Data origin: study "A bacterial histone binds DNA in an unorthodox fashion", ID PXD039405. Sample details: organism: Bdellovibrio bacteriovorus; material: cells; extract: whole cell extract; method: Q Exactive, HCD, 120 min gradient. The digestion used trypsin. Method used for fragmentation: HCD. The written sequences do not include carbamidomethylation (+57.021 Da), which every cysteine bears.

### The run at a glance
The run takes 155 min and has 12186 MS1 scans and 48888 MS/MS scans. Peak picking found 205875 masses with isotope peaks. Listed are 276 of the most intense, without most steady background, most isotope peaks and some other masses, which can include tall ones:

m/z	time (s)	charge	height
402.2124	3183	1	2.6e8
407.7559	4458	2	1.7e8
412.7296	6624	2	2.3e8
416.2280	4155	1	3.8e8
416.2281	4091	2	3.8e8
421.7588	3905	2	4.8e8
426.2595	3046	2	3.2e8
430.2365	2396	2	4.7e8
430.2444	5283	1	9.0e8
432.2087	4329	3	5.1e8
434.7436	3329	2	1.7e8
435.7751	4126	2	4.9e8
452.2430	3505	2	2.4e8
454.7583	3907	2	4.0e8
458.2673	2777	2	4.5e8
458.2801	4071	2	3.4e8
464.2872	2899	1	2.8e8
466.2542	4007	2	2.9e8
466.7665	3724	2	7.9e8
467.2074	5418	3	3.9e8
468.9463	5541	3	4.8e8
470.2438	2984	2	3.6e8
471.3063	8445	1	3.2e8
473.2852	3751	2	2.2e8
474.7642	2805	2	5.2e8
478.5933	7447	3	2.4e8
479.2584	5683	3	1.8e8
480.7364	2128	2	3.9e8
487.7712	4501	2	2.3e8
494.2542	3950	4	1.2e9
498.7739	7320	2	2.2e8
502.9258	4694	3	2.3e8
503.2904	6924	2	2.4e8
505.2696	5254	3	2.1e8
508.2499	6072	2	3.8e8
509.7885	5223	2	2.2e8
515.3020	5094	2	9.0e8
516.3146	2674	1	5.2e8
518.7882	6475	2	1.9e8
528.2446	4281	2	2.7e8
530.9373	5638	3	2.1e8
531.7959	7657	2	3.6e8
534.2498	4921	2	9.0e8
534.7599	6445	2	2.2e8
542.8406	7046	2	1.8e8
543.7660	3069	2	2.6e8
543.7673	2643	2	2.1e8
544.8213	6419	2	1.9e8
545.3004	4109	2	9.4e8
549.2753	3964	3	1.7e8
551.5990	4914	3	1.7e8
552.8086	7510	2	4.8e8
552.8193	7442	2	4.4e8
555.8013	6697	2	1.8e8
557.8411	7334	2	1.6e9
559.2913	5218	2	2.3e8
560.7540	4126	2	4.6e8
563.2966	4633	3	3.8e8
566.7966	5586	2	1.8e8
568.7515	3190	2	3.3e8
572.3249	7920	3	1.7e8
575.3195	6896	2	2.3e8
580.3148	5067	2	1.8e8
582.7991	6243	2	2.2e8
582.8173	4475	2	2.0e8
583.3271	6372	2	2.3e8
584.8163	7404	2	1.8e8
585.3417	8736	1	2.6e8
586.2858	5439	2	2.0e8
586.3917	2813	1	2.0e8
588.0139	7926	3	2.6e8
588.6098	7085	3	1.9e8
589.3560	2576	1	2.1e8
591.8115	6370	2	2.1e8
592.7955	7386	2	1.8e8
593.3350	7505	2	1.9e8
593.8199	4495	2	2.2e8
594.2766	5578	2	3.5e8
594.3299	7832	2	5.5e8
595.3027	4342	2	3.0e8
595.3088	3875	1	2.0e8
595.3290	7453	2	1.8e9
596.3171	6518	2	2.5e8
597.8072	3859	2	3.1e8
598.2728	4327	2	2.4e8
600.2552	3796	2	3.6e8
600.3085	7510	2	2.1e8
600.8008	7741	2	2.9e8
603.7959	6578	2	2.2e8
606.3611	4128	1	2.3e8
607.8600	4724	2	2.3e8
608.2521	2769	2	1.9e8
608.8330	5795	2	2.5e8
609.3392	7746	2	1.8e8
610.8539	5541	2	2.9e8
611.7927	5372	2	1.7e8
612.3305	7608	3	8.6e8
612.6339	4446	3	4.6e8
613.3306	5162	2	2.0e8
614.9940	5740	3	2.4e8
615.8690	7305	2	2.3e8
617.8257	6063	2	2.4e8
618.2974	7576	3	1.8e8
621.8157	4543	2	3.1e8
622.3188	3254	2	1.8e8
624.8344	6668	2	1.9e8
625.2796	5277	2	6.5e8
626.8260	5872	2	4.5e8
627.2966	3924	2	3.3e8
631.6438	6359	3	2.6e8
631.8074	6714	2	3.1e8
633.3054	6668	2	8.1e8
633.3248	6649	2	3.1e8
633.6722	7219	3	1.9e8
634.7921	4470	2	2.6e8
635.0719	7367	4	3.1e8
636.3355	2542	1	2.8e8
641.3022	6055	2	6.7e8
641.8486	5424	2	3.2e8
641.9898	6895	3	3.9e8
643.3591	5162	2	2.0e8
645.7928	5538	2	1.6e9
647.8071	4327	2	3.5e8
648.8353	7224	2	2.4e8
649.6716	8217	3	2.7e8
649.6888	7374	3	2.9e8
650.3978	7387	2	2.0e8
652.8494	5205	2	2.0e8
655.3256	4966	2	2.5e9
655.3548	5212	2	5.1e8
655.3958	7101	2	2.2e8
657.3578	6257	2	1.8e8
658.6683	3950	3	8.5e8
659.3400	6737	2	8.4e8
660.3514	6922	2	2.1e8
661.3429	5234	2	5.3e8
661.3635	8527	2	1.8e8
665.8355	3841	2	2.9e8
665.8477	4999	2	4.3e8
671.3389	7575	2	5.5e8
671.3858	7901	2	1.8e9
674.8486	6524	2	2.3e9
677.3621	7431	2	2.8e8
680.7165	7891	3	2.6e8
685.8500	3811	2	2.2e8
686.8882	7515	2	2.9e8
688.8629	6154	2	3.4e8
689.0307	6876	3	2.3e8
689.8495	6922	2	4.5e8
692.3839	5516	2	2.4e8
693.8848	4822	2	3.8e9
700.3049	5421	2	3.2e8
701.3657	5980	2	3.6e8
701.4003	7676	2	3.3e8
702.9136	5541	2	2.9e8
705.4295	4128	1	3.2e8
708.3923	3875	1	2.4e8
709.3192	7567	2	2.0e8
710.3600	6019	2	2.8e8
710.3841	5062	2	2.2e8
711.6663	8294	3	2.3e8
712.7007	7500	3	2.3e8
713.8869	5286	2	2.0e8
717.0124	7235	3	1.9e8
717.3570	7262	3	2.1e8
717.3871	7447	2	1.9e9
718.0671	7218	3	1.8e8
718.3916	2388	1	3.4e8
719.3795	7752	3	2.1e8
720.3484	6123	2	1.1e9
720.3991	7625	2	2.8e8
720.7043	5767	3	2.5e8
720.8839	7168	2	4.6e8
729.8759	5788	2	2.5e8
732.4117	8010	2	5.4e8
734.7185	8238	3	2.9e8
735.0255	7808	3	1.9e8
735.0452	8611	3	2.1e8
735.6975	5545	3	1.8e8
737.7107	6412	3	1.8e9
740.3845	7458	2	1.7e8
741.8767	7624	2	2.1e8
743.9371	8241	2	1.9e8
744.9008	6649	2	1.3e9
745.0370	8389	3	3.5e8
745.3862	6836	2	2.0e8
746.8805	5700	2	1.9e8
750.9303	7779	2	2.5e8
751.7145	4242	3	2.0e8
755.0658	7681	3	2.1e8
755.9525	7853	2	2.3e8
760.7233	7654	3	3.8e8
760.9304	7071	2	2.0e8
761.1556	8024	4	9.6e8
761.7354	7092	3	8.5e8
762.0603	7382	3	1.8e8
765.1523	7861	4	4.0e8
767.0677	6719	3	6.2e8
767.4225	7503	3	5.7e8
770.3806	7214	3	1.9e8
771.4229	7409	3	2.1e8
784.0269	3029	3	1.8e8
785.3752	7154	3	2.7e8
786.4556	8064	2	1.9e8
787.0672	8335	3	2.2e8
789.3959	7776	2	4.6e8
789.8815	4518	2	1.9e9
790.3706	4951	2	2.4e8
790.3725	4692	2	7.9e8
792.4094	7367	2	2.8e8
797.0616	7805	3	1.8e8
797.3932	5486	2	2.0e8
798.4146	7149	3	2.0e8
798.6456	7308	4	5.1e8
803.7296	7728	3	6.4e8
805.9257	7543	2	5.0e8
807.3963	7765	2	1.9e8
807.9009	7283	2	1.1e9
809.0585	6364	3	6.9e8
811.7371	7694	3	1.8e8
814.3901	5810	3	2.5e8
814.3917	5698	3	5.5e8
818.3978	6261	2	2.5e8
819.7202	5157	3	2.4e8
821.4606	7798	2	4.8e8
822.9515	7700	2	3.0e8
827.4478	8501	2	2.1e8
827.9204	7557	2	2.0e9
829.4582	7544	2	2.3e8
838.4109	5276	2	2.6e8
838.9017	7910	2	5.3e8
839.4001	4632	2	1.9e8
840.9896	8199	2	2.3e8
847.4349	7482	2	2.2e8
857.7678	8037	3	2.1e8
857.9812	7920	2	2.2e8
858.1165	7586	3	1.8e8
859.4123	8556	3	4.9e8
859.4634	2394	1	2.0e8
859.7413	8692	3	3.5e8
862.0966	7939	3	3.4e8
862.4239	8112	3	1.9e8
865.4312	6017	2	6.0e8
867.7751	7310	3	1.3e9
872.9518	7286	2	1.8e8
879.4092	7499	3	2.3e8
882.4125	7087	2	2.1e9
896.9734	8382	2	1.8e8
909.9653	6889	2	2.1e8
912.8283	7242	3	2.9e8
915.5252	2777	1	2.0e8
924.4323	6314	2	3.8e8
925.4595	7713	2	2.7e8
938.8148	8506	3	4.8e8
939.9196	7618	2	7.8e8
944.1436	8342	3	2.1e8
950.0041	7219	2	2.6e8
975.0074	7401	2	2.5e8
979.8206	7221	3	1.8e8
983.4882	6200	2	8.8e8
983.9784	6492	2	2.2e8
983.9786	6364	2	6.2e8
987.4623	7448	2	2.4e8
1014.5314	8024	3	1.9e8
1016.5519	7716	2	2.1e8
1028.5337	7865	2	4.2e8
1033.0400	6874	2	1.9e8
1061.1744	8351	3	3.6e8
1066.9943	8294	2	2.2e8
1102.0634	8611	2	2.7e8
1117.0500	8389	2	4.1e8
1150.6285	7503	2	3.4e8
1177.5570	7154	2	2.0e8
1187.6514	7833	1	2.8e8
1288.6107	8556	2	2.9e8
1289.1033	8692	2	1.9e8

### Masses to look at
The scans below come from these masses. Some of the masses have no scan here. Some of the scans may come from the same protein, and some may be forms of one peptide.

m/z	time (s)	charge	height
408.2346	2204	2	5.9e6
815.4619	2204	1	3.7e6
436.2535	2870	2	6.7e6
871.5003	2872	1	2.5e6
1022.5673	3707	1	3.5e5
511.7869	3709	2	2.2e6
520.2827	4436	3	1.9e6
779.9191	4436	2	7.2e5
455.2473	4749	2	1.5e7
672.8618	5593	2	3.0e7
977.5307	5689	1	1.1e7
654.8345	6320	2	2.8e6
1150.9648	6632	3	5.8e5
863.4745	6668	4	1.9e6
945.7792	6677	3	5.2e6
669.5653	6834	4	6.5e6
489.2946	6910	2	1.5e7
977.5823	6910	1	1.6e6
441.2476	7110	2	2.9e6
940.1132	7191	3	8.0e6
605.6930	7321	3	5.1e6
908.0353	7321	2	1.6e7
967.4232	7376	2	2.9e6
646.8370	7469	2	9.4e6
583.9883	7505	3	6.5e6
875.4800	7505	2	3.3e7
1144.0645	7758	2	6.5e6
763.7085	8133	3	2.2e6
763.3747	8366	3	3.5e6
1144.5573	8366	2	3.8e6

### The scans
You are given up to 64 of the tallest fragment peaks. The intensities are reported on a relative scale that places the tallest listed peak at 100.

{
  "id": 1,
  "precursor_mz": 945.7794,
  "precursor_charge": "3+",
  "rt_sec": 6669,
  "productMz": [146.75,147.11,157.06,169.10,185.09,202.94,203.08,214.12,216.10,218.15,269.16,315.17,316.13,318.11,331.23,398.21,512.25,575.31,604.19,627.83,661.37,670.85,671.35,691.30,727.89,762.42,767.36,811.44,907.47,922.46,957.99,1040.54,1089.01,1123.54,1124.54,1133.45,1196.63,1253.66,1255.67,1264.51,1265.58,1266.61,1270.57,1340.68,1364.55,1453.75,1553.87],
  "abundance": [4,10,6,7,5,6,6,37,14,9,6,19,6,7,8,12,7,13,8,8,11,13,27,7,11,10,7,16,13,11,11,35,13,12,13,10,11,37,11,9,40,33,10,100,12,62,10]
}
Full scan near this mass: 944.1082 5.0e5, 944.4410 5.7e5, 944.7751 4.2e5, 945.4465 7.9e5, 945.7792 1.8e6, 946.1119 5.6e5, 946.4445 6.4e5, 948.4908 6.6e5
Suggested sequence: VNTTNEM(ox)DTEMVISGGVTQHVEDLAK with an M+1 precursor
Probability correct: 0.65
Lower-ranked matches: VNTTNEMDTEM(ox)VISGGVTQHVEDLAK with an M+1 precursor - 0.25
The site of the modification is ambiguous.
From: Hypothetical abductin-like protein (Bd0834, Q6MPL5)
Assigned peaks (best match):
1340.68 → y13
1453.75 → y14
214.12 → b2
1253.66 → y12
1040.54 → y9
671.35 → y13^2 iso1
315.17 → b3
811.44 → y7
216.10 → int NT
575.31 → y5
670.85 → y13^2
398.21 → b4-H2O
1364.55 → b12-NH3
922.46 → y8-NH3
1196.63 → y11
147.11 → y1
1133.45 → b10-H2O
218.15 → y2
331.23 → y3
512.25 → b5-H2O

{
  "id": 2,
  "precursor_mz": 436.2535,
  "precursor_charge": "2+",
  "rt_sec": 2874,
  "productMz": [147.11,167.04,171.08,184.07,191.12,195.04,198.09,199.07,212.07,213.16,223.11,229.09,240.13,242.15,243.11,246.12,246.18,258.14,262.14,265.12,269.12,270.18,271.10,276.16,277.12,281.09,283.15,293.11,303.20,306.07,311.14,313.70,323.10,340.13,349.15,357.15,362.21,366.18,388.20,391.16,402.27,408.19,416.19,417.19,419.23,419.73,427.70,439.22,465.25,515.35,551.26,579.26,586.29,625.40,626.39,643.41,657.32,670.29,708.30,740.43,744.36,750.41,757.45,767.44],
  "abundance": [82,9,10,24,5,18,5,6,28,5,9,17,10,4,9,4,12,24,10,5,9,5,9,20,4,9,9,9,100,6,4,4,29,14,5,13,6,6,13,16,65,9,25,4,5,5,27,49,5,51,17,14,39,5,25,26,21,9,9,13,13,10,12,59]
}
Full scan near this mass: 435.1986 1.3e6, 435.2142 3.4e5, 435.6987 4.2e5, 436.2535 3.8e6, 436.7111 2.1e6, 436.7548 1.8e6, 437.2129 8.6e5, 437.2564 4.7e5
Suggested sequence: NNQLVGVK
Probability correct: 0.99
Lower-ranked matches: nothing close
From: Hypothetical abductin-like protein (Bd0834, Q6MPL5)
Assigned peaks:
303.20 → y3
147.11 → y1
402.27 → y4
515.35 → y5
212.07 → b2-NH3
643.41 → y6
626.39 → y6-NH3
229.09 → b2
340.13 → b3-NH3
740.43 → y7-NH3
357.15 → b3
757.45 → y7
246.18 → y2
243.11 → int NQ
213.16 → int LV
270.18 → int LVG
313.70 → y6-NH3^2
242.15 → int QL
Probably co-isolated: QSAFYEK [z=2] - y2 276.16, y3 439.22, y4 586.29, y5 657.32, y6 744.36

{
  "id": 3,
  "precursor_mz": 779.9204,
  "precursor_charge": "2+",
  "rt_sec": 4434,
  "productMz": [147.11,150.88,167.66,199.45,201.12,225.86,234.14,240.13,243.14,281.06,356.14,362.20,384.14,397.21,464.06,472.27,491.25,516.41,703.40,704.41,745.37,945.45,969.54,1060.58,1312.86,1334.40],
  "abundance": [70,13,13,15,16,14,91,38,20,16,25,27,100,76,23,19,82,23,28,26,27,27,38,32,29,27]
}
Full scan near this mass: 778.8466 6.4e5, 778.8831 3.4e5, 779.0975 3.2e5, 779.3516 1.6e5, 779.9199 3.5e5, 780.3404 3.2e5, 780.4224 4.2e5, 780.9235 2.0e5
Suggested sequence: KEEIEQVLVETNK
Probability correct: 0.90
Lower-ranked matches: nothing close
From: Uncharacterized protein (Bd2795, Q6MJI2)
Assigned peaks:
491.25 → y4
147.11 → y1
240.13 → b2-H2O
969.54 → b8
703.40 → y6
362.20 → y3

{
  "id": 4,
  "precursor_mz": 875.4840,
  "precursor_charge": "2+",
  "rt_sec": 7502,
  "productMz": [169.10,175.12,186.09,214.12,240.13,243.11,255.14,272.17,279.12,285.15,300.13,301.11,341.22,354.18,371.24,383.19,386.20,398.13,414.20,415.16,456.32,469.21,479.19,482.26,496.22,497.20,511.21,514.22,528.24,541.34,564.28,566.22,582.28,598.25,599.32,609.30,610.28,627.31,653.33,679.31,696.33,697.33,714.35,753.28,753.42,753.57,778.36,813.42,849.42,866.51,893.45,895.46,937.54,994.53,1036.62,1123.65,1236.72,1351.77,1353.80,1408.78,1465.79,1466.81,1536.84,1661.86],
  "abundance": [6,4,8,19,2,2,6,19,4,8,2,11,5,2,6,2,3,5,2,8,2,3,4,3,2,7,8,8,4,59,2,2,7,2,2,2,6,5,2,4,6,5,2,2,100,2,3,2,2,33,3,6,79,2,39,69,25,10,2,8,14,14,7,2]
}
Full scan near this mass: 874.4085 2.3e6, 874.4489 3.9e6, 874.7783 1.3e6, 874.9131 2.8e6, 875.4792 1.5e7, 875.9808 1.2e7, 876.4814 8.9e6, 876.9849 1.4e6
Suggested sequence: VNAGGDLSVALPDGLVPR
Probability correct: 0.90
Lower-ranked matches: nothing close
From: Hypothetical abductin-like protein (Bd0834, Q6MPL5)
Assigned peaks:
753.42 → y7
937.54 → y9
1123.65 → y11
541.34 → y5
1036.62 → y10
866.51 → y8
1236.72 → y12
272.17 → y2
214.12 → b2
1465.79 → y15
301.11 → int AGGD
1351.77 → y13
186.09 → int NA
285.15 → b3
1408.78 → y14
514.22 → b6
1536.84 → y16
497.20 → b6-NH3
610.28 → b7-NH3
371.24 → y3
696.33 → b8-H2O
255.14 → y2-NH3
627.31 → b7
175.12 → y1
482.26 → int PDGLV
496.22 → b6-H2O
599.32 → a7
714.35 → b8
383.19 → int LPDG
300.13 → int NAGG
813.42 → b9
609.30 → b7-H2O
243.11 → int NAG

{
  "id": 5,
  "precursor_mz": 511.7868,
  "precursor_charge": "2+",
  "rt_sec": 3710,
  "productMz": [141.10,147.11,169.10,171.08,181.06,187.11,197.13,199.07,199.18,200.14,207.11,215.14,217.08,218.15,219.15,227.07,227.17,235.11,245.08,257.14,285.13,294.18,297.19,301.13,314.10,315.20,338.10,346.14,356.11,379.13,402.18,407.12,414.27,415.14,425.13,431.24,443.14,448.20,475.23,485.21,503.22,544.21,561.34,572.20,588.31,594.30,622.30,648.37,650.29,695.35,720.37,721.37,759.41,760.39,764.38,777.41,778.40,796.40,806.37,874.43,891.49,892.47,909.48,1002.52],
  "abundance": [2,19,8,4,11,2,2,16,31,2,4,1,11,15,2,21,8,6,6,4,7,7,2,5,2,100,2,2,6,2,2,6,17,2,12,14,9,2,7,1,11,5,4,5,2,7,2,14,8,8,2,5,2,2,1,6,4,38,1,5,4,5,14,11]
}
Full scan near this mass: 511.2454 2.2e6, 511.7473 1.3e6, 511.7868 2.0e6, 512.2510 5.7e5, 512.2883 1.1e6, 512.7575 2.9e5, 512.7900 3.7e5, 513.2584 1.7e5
Suggested sequence: ILTTYHFK
Probability correct: 0.99
Lower-ranked matches: nothing close
From: Hypothetical abductin-like protein (Bd0834, Q6MPL5)
Assigned peaks:
796.40 → y6
199.18 → a2
147.11 → y1
431.24 → y3
909.48 → y7
503.22 → int TTYH
695.35 → y5
227.17 → b2
594.30 → y4
294.18 → y2
402.18 → int TYH
Probably co-isolated: EDESFVPAK [z=2] - y2 218.15, b2 245.08, y3 315.20, y4 414.27, y5 561.34, y6 648.37, y7 777.41

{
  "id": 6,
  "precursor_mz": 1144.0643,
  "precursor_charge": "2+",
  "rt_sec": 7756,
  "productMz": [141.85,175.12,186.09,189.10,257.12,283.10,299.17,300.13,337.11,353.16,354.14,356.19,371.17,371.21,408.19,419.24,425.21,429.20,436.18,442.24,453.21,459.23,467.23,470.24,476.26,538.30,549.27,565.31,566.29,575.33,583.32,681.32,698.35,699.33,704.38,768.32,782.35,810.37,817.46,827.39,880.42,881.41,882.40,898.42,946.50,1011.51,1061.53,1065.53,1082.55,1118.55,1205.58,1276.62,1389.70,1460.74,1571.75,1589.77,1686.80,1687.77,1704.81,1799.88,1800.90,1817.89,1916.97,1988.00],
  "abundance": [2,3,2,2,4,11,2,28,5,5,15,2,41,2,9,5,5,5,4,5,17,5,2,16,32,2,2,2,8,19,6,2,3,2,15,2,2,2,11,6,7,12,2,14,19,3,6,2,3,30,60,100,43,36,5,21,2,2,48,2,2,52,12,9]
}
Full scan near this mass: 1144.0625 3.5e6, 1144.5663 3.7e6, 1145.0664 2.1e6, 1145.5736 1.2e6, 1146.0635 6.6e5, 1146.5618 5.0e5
Suggested sequence: NGQAVLDEAIASGDEIEVGPFR
Probability correct: 0.99
Lower-ranked matches: nothing close
From: Hypothetical abductin-like protein (Bd0834, Q6MPL5)
Assigned peaks:
1276.62 → y12
1205.58 → y11
1817.89 → y17
1704.81 → y16
1389.70 → y13
371.17 → b4
1460.74 → y14
476.26 → y4
1118.55 → y10
300.13 → b3
1589.77 → y15
946.50 → y8
575.33 → y5
453.21 → b5-NH3
470.24 → b5
704.38 → y6
354.14 → b4-NH3
898.42 → b9
881.41 → b9-NH3
1916.97 → y18
817.46 → y7
283.10 → b3-NH3
1988.00 → y19
566.29 → b6-NH3
880.42 → b9-H2O
827.39 → b8
583.32 → b6
1061.53 → y9
419.24 → y3
429.20 → int LDEA
353.16 → b4-H2O
459.23 → y4-NH3
442.24 → a5
257.12 → int GQA
175.12 → y1
1082.55 → b11
698.35 → b7
1011.51 → b10
1687.77 → y16-NH3
810.37 → b8-NH3
186.09 → int GQ
1799.88 → y17-H2O
681.32 → b7-NH3
356.19 → int GQAV
565.31 → b6-H2O
1686.80 → y16-H2O
299.17 → int QAV

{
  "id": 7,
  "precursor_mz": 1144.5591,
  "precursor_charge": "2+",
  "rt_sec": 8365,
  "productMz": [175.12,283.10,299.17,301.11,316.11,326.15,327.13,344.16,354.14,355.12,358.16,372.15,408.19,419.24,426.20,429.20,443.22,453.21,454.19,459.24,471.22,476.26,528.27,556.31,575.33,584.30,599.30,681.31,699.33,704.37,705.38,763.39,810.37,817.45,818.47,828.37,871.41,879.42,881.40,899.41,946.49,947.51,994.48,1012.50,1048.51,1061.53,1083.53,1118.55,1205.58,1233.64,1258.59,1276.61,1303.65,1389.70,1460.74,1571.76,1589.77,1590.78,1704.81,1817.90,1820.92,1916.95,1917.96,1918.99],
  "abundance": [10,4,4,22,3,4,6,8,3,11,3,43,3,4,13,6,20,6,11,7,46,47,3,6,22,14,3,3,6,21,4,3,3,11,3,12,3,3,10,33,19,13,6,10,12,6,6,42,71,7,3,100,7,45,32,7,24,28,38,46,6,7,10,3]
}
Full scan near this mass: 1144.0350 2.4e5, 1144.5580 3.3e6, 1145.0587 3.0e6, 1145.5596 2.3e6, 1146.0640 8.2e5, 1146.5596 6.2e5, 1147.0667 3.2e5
Against scan 6, this peptide measures about 0.99 Da heavier. Recurring here: that scan's y11, y12, y13, y14, y15, y16, y17 and y18. Moved by the same mass: scan 6's b3 to 301.11, b4 to 372.15, b5 to 471.22, b6 to 584.30, b7 to 699.33.
Suggested sequence: N(deam)GQAVLDEAIASGDEIEVGPFR
Probability correct: 0.95
Lower-ranked matches: nothing close
From: Hypothetical abductin-like protein (Bd0834, Q6MPL5)
Assigned peaks:
1276.61 → y12
1205.58 → y11
476.26 → y4
471.22 → b5
1817.90 → y17
1389.70 → y13
372.15 → b4
1118.55 → y10
1704.81 → y16
899.41 → b9
1460.74 → y14
1590.78 → y15 iso1
1589.77 → y15
301.11 → b3
575.33 → y5
704.37 → y6
443.22 → a5
946.49 → y8
584.30 → b6
828.37 → b8
817.45 → y7
454.19 → b5-NH3
355.12 → b4-NH3
1917.96 → y18 iso1
881.40 → b9-H2O
1012.50 → b10
175.12 → y1
344.16 → a4
1571.76 → y15-H2O
1916.95 → y18
459.24 → y4-NH3
429.20 → int LDEA
699.33 → b7
453.21 → b5-H2O
1061.53 → y9
1083.53 → b11
556.31 → a6
299.17 → int QAV
283.10 → b3-H2O
419.24 → y3
810.37 → b8-H2O
681.31 → b7-H2O
316.11 → int DEA
354.14 → b4-H2O
358.16 → int LDE
871.41 → a9

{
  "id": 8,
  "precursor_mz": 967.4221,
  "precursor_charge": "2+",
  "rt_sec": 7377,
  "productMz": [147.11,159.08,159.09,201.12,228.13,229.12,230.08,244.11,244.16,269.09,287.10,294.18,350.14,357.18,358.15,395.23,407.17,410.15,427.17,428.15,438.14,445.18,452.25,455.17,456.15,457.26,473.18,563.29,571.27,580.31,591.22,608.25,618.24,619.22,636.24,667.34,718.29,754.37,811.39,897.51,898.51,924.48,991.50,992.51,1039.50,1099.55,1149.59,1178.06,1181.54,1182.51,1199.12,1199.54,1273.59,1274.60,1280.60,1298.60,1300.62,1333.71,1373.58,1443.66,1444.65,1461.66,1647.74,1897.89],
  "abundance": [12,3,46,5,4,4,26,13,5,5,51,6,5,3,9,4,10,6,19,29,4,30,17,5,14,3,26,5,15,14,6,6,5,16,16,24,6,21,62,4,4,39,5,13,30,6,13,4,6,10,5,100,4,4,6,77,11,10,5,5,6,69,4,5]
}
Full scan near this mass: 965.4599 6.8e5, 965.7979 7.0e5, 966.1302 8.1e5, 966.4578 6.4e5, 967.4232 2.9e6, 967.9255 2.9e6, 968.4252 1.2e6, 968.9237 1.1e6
Suggested sequence: DNGWYVCDLGSSQGTFK
Probability correct: 0.99
Lower-ranked matches: nothing close
From: Hypothetical abductin-like protein (Bd0834, Q6MPL5)
Assigned peaks:
1199.54 → y11
1298.60 → y12
1461.66 → y13
811.39 → y8
287.10 → b3
159.09 → immonium W
924.48 → y9
1039.50 → y10
445.18 → a4
473.18 → b4
230.08 → b2
667.34 → y6
754.37 → y7
452.25 → y4
636.24 → b5
619.22 → b5-NH3
580.31 → y5
456.15 → b4-NH3
244.11 → int GW
147.11 → y1
1182.51 → y11-NH3
407.17 → int GWY
358.15 → int NGW
1280.60 → y12-H2O
608.25 → a5
294.18 → y2
1444.65 → y13-NH3
718.29 → b6-NH3
1181.54 → y11-H2O
455.17 → b4-H2O
269.09 → b3-H2O
618.24 → b5-H2O
1443.66 → y13-H2O
201.12 → int DL-CO
563.29 → y5-NH3
395.23 → y3
229.12 → int DL
1647.74 → y14

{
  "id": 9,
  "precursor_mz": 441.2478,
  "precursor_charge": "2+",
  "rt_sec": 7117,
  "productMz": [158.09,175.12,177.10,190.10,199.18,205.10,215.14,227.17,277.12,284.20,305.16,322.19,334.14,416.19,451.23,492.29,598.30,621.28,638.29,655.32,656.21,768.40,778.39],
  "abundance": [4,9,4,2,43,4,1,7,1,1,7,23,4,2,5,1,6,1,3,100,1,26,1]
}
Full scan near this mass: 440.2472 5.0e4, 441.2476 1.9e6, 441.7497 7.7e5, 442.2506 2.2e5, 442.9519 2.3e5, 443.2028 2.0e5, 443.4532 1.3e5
Suggested sequence: LLGFEFR
Probability correct: 0.99
Lower-ranked matches: nothing close
From: Uncharacterized protein (Bd2795, Q6MJI2)
Assigned peaks:
655.32 → y5
199.18 → a2
768.40 → y6
322.19 → y2
175.12 → y1
227.17 → b2
305.16 → y2-NH3
598.30 → y4
451.23 → y3
205.10 → int GF
177.10 → int GF-CO
334.14 → int GFE
158.09 → y1-NH3
638.29 → y5-NH3
277.12 → int FE
284.20 → b3

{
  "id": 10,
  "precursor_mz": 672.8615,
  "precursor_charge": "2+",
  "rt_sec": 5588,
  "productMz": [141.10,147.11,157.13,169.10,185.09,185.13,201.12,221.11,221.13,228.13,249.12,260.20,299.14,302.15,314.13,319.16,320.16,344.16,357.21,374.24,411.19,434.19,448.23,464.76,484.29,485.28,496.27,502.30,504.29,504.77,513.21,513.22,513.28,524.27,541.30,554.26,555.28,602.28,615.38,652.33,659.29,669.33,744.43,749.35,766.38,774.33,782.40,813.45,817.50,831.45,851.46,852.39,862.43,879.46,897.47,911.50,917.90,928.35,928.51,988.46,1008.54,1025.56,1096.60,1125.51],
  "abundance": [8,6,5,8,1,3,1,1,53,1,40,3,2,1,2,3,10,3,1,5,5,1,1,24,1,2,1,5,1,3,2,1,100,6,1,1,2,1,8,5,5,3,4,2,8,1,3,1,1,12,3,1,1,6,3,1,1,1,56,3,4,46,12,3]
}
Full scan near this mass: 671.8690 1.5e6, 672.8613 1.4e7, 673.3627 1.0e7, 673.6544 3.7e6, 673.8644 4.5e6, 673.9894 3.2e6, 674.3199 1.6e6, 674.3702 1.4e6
Suggested sequence: TFAPPSEIQNLK
Probability correct: 0.99
Lower-ranked matches: nothing close
From: Hypothetical abductin-like protein (Bd0834, Q6MPL5)
Assigned peaks:
513.28 → y9^2
928.51 → y8
221.13 → a2
1025.56 → y9
249.12 → b2
464.76 → y8^2
1096.60 → y10
831.45 → y7
320.16 → b3
169.10 → int AP
615.38 → y5
141.10 → int AP-CO
524.27 → int PPSEI
147.11 → y1
502.30 → y4
652.33 → int PPSEIQ
374.24 → y3
411.19 → int PPSE
744.43 → y6
1008.54 → y9-NH3
260.20 → y2
504.77 → y9-NH3^2
314.13 → int PSE
555.28 → int PSEIQ
485.28 → y4-NH3
185.09 → int PS
504.29 → y9-H2O^2
228.13 → int NL
357.21 → y3-NH3
484.29 → y4-H2O
302.15 → b3-H2O
813.45 → y7-H2O

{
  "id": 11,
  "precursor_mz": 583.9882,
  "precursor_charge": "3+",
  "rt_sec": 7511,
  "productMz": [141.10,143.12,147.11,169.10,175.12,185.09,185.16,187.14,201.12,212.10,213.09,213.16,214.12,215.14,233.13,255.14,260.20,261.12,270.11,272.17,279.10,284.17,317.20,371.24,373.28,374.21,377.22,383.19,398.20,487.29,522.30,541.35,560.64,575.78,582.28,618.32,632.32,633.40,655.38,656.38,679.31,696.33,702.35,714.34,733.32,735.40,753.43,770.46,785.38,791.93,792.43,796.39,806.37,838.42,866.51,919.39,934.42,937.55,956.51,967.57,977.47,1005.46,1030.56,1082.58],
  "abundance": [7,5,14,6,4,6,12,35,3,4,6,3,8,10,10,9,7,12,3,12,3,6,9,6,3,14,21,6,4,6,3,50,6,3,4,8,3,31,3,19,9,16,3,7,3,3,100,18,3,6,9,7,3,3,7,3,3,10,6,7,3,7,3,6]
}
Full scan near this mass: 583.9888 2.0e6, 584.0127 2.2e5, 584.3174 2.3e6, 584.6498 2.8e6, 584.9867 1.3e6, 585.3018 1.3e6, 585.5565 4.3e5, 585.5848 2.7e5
Same neutral mass as scan 4, at another charge and at about the same time. Recurring here: that scan's b8, y1, y2, y3, y5, y7, y8 and y9.
Suggested sequence: VNAGGDLSVALPDGLVPR
Probability correct: 0.99
Lower-ranked matches: nothing close
From: Hypothetical abductin-like protein (Bd0834, Q6MPL5)
Assigned peaks:
753.43 → y7
541.35 → y5
377.22 → y7^2
656.38 → y6
696.33 → b8-H2O
185.16 → int LV-CO
272.17 → y2
937.55 → y9
255.14 → y2-NH3
214.12 → b2
866.51 → y8
714.34 → b8
383.19 → int LPDG
185.09 → int PD-CO
213.09 → int PD
371.24 → y3
175.12 → y1
270.11 → int PDG
201.12 → int LS
213.16 → int LV

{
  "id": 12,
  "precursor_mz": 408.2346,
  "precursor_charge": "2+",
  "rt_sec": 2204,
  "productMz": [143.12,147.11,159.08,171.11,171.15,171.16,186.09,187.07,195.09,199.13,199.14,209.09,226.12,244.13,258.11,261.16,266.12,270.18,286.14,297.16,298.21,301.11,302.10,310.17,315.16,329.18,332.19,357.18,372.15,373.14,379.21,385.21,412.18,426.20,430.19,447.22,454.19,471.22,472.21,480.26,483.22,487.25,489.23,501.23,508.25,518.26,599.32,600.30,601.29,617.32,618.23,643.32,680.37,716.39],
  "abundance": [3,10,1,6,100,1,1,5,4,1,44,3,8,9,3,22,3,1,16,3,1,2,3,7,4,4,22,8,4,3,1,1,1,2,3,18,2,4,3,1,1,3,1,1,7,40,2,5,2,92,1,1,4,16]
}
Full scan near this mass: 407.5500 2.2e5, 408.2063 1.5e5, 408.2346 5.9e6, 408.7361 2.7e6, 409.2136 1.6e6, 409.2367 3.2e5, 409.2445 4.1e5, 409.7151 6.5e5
Suggested sequence: VVVADANK
Probability correct: 0.99
Lower-ranked matches: nothing close
From: Hypothetical abductin-like protein (Bd0834, Q6MPL5)
Assigned peaks:
171.15 → a2
617.32 → y6
199.14 → b2
518.26 → y5
261.16 → y2
332.19 → y3
447.22 → y4
286.14 → int VAD
716.39 → y7
147.11 → y1
244.13 → y2-NH3
357.18 → int VADA
171.11 → int VA
187.07 → int AD
600.30 → y6-NH3
372.15 → int ADAN
315.16 → y3-NH3
143.12 → int VA-CO
430.19 → y4-NH3
258.11 → int ADA
301.11 → int DAN
501.23 → y5-NH3
298.21 → b3
159.08 → int AD-CO
385.21 → int VVAD
270.18 → int VVA
186.09 → int AN

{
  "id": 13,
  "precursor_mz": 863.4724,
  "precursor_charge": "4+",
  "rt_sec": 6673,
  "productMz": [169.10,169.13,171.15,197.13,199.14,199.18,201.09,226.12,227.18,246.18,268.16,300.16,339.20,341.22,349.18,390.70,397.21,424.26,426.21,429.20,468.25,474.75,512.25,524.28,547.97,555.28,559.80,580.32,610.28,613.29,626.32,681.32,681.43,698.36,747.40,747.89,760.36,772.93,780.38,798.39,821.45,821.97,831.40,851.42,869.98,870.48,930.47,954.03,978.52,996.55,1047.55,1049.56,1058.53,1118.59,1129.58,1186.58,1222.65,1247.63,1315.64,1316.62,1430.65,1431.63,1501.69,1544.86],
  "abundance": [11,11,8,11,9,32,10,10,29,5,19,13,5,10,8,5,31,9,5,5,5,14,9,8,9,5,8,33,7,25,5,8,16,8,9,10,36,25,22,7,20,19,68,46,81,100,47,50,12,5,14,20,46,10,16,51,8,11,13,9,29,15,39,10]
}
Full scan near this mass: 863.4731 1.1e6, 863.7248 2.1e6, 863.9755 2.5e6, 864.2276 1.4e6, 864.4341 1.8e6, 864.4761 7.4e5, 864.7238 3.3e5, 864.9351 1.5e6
Suggested sequence: VVPGAPASEAVAPVAEVPAPPPPKPEPSMPPAAVVK
Probability correct: 0.90
Lower-ranked matches: nothing close
From: Hypothetical abductin-like protein (Bd0834, Q6MPL5)
Assigned peaks:
870.48 → y17^2 iso1
869.98 → y17^2
954.03 → y19^2
580.32 → y17^3
397.21 → int PVAE
772.93 → y15^2
1049.56 → b12
821.45 → y16^2
268.16 → int VAP
681.43 → y7
300.16 → int EAV
978.52 → b11
341.22 → y7^2
226.12 → int PGA
547.97 → y16^3
424.26 → b5
199.14 → b2
1222.65 → y12
171.15 → a2
246.18 → y2
555.28 → int PASEAV
996.55 → y10
339.20 → int AVAP
Probably co-isolated: LLADEGAQVAFTYSSR [z=2] - b2 227.18, y3 349.18, y4 512.25, y5 613.29, y6 760.36, y7 831.40, y8 930.47, y9 1058.53, y11 1186.58, y13 1430.65, y14 1501.69

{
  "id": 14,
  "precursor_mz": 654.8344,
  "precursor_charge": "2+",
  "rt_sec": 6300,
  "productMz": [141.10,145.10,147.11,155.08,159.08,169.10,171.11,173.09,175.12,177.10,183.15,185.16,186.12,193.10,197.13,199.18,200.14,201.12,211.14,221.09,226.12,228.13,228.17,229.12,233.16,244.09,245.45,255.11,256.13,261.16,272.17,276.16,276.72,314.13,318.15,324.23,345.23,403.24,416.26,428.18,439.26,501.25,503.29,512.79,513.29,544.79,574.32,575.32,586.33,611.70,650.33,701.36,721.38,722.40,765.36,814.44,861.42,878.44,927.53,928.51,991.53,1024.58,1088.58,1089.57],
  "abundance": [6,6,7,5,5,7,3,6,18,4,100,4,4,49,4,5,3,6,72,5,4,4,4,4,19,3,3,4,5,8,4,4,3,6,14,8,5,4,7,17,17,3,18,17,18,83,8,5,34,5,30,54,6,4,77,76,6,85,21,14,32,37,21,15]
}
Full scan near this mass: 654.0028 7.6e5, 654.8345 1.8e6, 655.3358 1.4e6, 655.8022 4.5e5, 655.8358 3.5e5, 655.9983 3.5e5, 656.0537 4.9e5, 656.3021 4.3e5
Suggested sequence: GYPLLDM(ox)SAGLR
Probability correct: 0.99
Lower-ranked matches: nothing close
From: Hypothetical abductin-like protein (Bd0834, Q6MPL5)
Assigned peaks:
878.44 → y8
544.79 → y10^2
765.36 → y7
814.44 → y8-CH4SO
701.36 → y7-CH4SO
193.10 → a2
1024.58 → y10-CH4SO
586.33 → y6-CH4SO
991.53 → y9
650.33 → y6
927.53 → y9-CH4SO
1088.58 → y10
175.12 → y1
503.29 → y5
513.29 → y10-CH4SO^2 iso1
512.79 → y10-CH4SO^2
439.26 → int PLLD
318.15 → b3
324.23 → int PLL
416.26 → y4
861.42 → y8-NH3
221.09 → b2
345.23 → y3

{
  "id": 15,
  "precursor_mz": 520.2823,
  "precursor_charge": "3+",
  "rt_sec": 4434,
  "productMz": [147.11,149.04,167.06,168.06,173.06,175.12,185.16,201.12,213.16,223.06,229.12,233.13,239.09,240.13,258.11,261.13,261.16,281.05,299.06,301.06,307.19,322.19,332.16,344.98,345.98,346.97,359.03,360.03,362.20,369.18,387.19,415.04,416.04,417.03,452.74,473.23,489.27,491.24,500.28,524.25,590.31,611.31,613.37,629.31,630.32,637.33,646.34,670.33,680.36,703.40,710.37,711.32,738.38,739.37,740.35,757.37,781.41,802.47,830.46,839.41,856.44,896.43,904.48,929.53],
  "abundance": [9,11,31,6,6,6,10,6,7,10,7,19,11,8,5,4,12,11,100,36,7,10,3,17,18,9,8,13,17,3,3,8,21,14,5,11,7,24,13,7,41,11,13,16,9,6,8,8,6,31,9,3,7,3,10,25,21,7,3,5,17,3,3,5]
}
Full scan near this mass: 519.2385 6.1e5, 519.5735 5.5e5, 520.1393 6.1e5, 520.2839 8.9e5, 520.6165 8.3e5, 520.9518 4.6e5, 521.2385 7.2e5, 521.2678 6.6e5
The same neutral mass as scan 3, in a different charge state and at about the same time. Recurring here: scan 3's y1, y3, y4 and y6.
Suggested sequence: KEEIEQVLVETNK
Probability correct: 0.99
Lower-ranked matches: nothing close
From: Uncharacterized protein (Bd2795, Q6MJI2)
Assigned peaks:
590.31 → y5
703.40 → y6
757.37 → b6
491.24 → y4
362.20 → y3
856.44 → b7
629.31 → b5
500.28 → b4
261.16 → y2
473.23 → y4-H2O
611.31 → b5-H2O
740.35 → b6-NH3
147.11 → y1
240.13 → b2-H2O
802.47 → y7
839.41 → b7-NH3
387.19 → b3
369.18 → b3-H2O

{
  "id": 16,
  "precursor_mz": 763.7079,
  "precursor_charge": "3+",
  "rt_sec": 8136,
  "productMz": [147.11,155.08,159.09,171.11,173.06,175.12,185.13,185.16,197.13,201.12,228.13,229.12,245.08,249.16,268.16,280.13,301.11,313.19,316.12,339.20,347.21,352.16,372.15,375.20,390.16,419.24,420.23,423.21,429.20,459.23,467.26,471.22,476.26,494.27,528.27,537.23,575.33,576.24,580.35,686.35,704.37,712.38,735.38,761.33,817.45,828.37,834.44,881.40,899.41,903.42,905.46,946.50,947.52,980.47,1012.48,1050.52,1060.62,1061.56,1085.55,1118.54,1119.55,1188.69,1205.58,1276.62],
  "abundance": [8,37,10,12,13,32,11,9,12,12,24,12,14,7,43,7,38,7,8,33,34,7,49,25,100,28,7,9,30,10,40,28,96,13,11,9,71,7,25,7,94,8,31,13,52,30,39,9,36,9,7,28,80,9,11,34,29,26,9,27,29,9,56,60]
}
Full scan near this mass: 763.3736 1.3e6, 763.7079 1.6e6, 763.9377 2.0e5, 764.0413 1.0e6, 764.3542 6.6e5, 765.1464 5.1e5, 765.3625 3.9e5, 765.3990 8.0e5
Suggested sequence: N(deam)GQAVLDEAIASGDEIEVGPFR with an M+1 precursor
Probability correct: 0.90
Lower-ranked matches: nothing close
From: Hypothetical abductin-like protein (Bd0834, Q6MPL5)
Assigned peaks:
476.26 → y4
704.37 → y6
575.33 → y5
1276.62 → y12
1205.58 → y11
817.45 → y7
372.15 → b4
301.11 → b3
155.08 → int GP
899.41 → b9
175.12 → y1
828.37 → b8
429.20 → int LDEA
1119.55 → y10 iso1
419.24 → y3
471.22 → b5
946.50 → y8
1118.54 → y10
245.08 → int DE
173.06 → b2
201.12 → int LD-CO
229.12 → int LD
171.11 → int AV
185.13 → int AI
459.23 → y4-NH3
881.40 → b9-H2O
686.35 → y13-H2O^2

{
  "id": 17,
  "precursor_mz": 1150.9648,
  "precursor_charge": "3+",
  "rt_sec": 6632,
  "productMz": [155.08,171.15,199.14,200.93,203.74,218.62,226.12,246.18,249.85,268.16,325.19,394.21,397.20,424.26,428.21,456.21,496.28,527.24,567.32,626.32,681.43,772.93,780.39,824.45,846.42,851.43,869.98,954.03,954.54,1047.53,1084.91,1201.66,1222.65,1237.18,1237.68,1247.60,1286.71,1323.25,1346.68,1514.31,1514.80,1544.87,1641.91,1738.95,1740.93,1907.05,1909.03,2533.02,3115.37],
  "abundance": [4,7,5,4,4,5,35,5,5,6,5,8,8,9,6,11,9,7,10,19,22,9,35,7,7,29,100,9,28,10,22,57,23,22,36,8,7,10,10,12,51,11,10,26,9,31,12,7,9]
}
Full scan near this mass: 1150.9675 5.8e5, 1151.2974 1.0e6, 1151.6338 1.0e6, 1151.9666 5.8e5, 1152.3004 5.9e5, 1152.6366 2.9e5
Same neutral mass as scan 13, at another charge. Shared peaks include scan 13's b2, b5, y2, y7, y12, y15^2, y17^2 and y19^2.
Suggested sequence: VVPGAPASEAVAPVAEVPAPPPPKPEPSMPPAAVVK
Probability correct: 0.90
Lower-ranked matches: nothing close
From: Hypothetical abductin-like protein (Bd0834, Q6MPL5)
Assigned peaks:
869.98 → y17^2
1201.66 → y24^2
1237.68 → y25^2 iso1
226.12 → int PGA
1907.05 → b21
1738.95 → y17
1222.65 → y12
1237.18 → y25^2
681.43 → y7
1514.31 → y31^2
456.21 → int PASEA
1544.87 → y15
1641.91 → b18
496.28 → int PVAEV
772.93 → y15^2
424.26 → b5
954.03 → y19^2
394.21 → int PGAPA
1286.71 → y26^2
171.15 → a2
268.16 → int VAP
246.18 → y2
325.19 → int VPGA
199.14 → b2
155.08 → int PG

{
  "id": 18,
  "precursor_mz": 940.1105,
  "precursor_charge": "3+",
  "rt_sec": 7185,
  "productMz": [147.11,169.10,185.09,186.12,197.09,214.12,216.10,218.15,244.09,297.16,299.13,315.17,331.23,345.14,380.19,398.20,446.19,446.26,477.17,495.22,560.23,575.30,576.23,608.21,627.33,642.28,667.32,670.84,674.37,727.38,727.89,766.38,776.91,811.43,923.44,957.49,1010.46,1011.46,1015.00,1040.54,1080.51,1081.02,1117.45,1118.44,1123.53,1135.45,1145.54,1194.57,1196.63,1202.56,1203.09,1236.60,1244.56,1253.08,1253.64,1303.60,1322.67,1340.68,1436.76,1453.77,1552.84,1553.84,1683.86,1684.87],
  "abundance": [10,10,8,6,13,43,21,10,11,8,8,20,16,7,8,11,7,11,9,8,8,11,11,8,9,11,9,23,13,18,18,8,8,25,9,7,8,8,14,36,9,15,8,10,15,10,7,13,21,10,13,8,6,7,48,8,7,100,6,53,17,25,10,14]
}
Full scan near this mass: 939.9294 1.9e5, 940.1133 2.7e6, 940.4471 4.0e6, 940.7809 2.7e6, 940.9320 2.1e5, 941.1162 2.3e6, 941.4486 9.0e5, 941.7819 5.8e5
Suggested sequence: VNTTNEMDTEMVISGGVTQHVEDLAK
Probability correct: 0.99
Lower-ranked matches: nothing close
From: Hypothetical abductin-like protein (Bd0834, Q6MPL5)
Assigned peaks:
1340.68 → y13
1453.77 → y14
1253.64 → y12
214.12 → b2
1040.54 → y9
1553.84 → y15 iso1
811.43 → y7
670.84 → y13^2
216.10 → int NT
1196.63 → y11
315.17 → b3
727.89 → y14^2 iso1
727.38 → y14^2
1552.84 → y15
331.23 → y3
1081.02 → y20^2 iso1
1015.00 → y19^2
1684.87 → y16 iso1
674.37 → y6
197.09 → b2-NH3
446.26 → y4
398.20 → b4-H2O
575.30 → y5
642.28 → b6-NH3
244.09 → int NE
1683.86 → y16
218.15 → y2
147.11 → y1
1118.44 → b10-NH3
1135.45 → b10
1080.51 → y20^2
627.33 → y12^2
477.17 → int EMDT
776.91 → y15^2
1236.60 → y12-NH3
1117.45 → b10-H2O
297.16 → b3-H2O
1322.67 → y13-H2O
345.14 → int TNE
957.49 → y18^2
186.12 → a2
1244.56 → b23^2
1436.76 → y14-NH3

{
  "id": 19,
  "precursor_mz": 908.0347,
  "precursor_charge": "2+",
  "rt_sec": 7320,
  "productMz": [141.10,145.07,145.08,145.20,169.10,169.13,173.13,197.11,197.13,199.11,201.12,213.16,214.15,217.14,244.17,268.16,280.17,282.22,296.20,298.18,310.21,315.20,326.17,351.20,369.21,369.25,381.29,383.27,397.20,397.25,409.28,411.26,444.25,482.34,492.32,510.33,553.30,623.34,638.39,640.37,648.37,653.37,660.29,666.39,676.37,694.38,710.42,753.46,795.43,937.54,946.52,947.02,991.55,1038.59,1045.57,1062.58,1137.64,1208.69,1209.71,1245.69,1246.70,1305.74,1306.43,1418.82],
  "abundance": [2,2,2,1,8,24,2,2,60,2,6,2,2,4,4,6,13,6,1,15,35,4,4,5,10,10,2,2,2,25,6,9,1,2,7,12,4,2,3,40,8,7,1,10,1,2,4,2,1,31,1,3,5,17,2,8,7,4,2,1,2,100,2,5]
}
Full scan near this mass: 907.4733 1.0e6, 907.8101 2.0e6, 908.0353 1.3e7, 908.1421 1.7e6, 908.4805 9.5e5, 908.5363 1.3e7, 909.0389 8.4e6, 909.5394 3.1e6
Suggested sequence: VTPVIPAVTPSIPVEAPK
Probability correct: 0.99
Lower-ranked matches: nothing close
From: Hypothetical abductin-like protein (Bd0834, Q6MPL5)
Assigned peaks:
1305.74 → y13
197.13 → int PV
640.37 → y6
310.21 → int PVI
937.54 → y9
397.25 → b4
169.13 → int PV-CO
1038.59 → y10
298.18 → b3
280.17 → b3-H2O
510.33 → b5
369.21 → int PAVT
369.25 → a4
411.26 → int TPVI
169.10 → int PA
492.32 → b5-H2O
653.37 → y13^2
1137.64 → y11
201.12 → b2
268.16 → int PAV
1418.82 → y14
315.20 → y3
244.17 → y2
1208.69 → y12
553.30 → int PAVTPS
326.17 → int PVE
141.10 → int PA-CO
213.16 → int VI
173.13 → a2
753.46 → y7
199.11 → int TP
623.34 → y6-NH3
444.25 → y4

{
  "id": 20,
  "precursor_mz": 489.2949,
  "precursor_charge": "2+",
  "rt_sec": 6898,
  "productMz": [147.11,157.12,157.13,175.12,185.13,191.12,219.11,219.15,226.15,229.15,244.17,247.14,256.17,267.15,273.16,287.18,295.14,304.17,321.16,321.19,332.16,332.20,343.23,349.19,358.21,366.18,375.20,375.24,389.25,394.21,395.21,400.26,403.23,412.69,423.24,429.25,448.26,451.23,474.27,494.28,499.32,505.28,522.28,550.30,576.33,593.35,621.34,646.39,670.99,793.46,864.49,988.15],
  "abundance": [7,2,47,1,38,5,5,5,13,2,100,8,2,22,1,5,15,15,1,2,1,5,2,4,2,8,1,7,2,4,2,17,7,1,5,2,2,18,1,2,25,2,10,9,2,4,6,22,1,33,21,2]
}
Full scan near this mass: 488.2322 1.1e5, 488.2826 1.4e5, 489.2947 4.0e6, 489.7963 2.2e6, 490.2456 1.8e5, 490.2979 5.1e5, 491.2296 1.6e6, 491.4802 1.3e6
Suggested sequence: IAFFVGVPK
Probability correct: 0.99
Lower-ranked matches: nothing close
From: Hypothetical abductin-like protein (Bd0834, Q6MPL5)
Assigned peaks:
244.17 → y2
157.13 → a2
185.13 → b2
793.46 → y7
499.32 → y5
267.15 → int FF-CO
646.39 → y6
864.49 → y8
451.23 → int FFVG
400.26 → y4
304.17 → int FVG
295.14 → int FF
226.15 → y2-H2O
247.14 → int FV
366.18 → int AFF
147.11 → y1
403.23 → int FVGV
219.11 → int AF
219.15 → int FV-CO
332.20 → b3
191.12 → int AF-CO
394.21 → int FFV
343.23 → y3
256.17 → int VGV

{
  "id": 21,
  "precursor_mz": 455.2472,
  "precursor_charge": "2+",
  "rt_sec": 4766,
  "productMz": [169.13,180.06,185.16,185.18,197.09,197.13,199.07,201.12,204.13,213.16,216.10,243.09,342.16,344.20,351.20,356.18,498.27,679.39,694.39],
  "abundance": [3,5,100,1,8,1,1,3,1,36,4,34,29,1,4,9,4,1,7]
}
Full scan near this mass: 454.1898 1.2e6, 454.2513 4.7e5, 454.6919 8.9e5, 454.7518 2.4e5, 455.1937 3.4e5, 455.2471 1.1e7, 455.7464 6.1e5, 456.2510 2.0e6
Suggested sequence: TNPVFFGK
Probability correct: 0.90
Lower-ranked matches: nothing close
From: Uncharacterized protein (Bd2795, Q6MJI2)
Assigned peaks:
694.39 → y6
498.27 → y4
216.10 → b2
351.20 → y3
204.13 → y2
199.07 → b2-NH3

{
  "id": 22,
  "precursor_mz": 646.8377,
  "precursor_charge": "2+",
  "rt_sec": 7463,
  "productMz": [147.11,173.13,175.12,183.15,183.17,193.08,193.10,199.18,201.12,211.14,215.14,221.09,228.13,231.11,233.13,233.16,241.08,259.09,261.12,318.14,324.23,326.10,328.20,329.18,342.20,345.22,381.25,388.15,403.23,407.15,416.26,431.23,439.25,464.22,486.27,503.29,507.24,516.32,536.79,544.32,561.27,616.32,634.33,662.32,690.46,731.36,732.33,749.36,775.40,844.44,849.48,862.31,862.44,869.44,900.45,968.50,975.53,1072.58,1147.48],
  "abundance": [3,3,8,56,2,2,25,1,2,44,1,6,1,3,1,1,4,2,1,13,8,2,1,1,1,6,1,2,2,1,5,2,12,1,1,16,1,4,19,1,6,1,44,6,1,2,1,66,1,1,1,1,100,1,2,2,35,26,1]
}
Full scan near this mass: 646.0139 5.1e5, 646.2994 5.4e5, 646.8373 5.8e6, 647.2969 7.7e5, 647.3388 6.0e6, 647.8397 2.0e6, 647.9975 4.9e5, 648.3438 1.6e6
Against scan 14, the neutral mass is about 15.99 Da lighter. Shared peaks include that scan's b2, b3, y1, y3, y4 and y5. Moved by the same mass: that scan's y6 to 634.33, y7 to 749.36, y8 to 862.44, y9 to 975.53, y10 to 1072.58.
Suggested sequence: GYPLLDMSAGLR
Probability correct: 0.99
Lower-ranked matches: nothing close
From: Hypothetical abductin-like protein (Bd0834, Q6MPL5)
Assigned peaks:
862.44 → y8
749.36 → y7
183.15 → int PL-CO
211.14 → int PL
634.33 → y6
975.53 → y9
1072.58 → y10
193.10 → a2
536.79 → y10^2
503.29 → y5
318.14 → b3
439.25 → int PLLD
175.12 → y1
324.23 → int PLL
221.09 → b2
345.22 → y3
416.26 → y4
403.23 → a4
431.23 → b4
233.13 → int YP-CO
261.12 → int YP
844.44 → y8-H2O
732.33 → y7-NH3
329.18 → int SAGL
328.20 → y3-NH3
616.32 → y6-H2O
342.20 → int LLD

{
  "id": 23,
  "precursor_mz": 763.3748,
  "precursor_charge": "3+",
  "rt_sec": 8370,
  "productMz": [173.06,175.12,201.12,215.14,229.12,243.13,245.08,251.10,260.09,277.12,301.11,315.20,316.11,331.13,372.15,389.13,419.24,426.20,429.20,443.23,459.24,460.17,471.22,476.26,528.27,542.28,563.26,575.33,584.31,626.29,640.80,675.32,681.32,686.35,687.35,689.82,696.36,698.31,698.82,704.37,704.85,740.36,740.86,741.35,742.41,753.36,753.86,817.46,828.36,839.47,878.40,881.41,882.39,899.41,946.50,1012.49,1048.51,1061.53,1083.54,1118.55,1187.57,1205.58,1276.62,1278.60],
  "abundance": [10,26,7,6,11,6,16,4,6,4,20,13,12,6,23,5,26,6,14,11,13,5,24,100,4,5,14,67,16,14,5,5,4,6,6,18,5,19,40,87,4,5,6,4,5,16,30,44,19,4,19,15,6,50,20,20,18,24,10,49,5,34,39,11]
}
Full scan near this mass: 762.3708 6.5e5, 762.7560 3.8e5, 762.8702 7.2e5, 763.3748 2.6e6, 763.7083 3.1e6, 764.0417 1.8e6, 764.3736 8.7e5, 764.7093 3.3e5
Same neutral mass as scan 7, at another charge and at about the same time. Shared peaks include that scan's y5, y6, y7, y8, y9, y10, y11 and y12.
Suggested sequence: N(deam)GQAVLDEAIASGDEIEVGPFR
Probability correct: 0.98
Lower-ranked matches: nothing close
From: Hypothetical abductin-like protein (Bd0834, Q6MPL5)
Assigned peaks:
476.26 → y4
704.37 → y6
575.33 → y5
899.41 → b9
1118.55 → y10
817.46 → y7
1276.62 → y12
1205.58 → y11
419.24 → y3
175.12 → y1
471.22 → b5
1061.53 → y9
372.15 → b4
946.50 → y8
301.11 → b3
1012.49 → b10
828.36 → b8
584.31 → b6
245.08 → int DE
881.41 → b9-H2O
429.20 → int LDEA
459.24 → y4-NH3
316.11 → int DEA
443.23 → a5
229.12 → int LD
173.06 → b2
1083.54 → b11
201.12 → int LD-CO
687.35 → y6-NH3
882.39 → b9-NH3
260.09 → int SGD
215.14 → int EI-CO
331.13 → int ASGD
686.35 → y6-H2O
243.13 → int EI
389.13 → int SGDE
1187.57 → y11-H2O
681.32 → b7-H2O

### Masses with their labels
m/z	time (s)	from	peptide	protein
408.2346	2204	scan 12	VVVADANK	Hypothetical abductin-like protein (Q6MPL5)
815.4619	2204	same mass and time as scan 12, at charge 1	VVVADANK	Hypothetical abductin-like protein (Q6MPL5)
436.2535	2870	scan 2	NNQLVGVK	Hypothetical abductin-like protein (Q6MPL5)
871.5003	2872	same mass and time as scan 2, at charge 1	NNQLVGVK	Hypothetical abductin-like protein (Q6MPL5)
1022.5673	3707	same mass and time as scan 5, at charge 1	ILTTYHFK	Hypothetical abductin-like protein (Q6MPL5)
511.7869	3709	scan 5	ILTTYHFK	Hypothetical abductin-like protein (Q6MPL5)
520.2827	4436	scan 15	KEEIEQVLVETNK	Uncharacterized protein (Q6MJI2)
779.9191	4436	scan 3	KEEIEQVLVETNK	Uncharacterized protein (Q6MJI2)
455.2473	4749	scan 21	TNPVFFGK	Uncharacterized protein (Q6MJI2)
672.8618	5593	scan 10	TFAPPSEIQNLK	Hypothetical abductin-like protein (Q6MPL5)
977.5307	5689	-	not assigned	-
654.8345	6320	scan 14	GYPLLDM(ox)SAGLR	Hypothetical abductin-like protein (Q6MPL5)
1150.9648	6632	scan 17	VVPGAPASEAVAPVAEVPAPPPPKPEPSMPPAAVVK	Hypothetical abductin-like protein (Q6MPL5)
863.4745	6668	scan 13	VVPGAPASEAVAPVAEVPAPPPPKPEPSMPPAAVVK	Hypothetical abductin-like protein (Q6MPL5)
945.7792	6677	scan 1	VNTTNEM(ox)DTEMVISGGVTQHVEDLAK with an M+1 precursor (site uncertain)	Hypothetical abductin-like protein (Q6MPL5)
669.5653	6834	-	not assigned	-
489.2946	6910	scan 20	IAFFVGVPK	Hypothetical abductin-like protein (Q6MPL5)
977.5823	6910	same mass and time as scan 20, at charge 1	IAFFVGVPK	Hypothetical abductin-like protein (Q6MPL5)
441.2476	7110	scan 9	LLGFEFR	Uncharacterized protein (Q6MJI2)
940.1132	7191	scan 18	VNTTNEMDTEMVISGGVTQHVEDLAK	Hypothetical abductin-like protein (Q6MPL5)
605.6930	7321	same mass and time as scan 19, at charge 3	VTPVIPAVTPSIPVEAPK	Hypothetical abductin-like protein (Q6MPL5)
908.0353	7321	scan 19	VTPVIPAVTPSIPVEAPK	Hypothetical abductin-like protein (Q6MPL5)
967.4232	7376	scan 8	DNGWYVCDLGSSQGTFK	Hypothetical abductin-like protein (Q6MPL5)
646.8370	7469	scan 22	GYPLLDMSAGLR	Hypothetical abductin-like protein (Q6MPL5)
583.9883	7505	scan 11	VNAGGDLSVALPDGLVPR	Hypothetical abductin-like protein (Q6MPL5)
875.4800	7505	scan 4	VNAGGDLSVALPDGLVPR	Hypothetical abductin-like protein (Q6MPL5)
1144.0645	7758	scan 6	NGQAVLDEAIASGDEIEVGPFR	Hypothetical abductin-like protein (Q6MPL5)
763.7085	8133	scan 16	N(deam)GQAVLDEAIASGDEIEVGPFR with an M+1 precursor	Hypothetical abductin-like protein (Q6MPL5)
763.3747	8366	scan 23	N(deam)GQAVLDEAIASGDEIEVGPFR	Hypothetical abductin-like protein (Q6MPL5)
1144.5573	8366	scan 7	N(deam)GQAVLDEAIASGDEIEVGPFR	Hypothetical abductin-like protein (Q6MPL5)

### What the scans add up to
- Scans 1, 2, 4, 5, 6, 7, 8, 10, 11, 12, 13, 14, 16, 17, 18, 19, 20, 22 and 23: 12 peptides of Hypothetical abductin-like protein (Bd0834, Q6MPL5). These scans cover residues 12-19, 54-101, 104-139, 145-162, 193-204, 225-232, 239-294 and 427-434 of its 707 residues.
- Scans 3, 9, 15 and 21: 3 peptides of Uncharacterized protein (Bd2795, Q6MJI2). These scans cover residues 58-64, 194-201 and 205-217 of its 299 residues.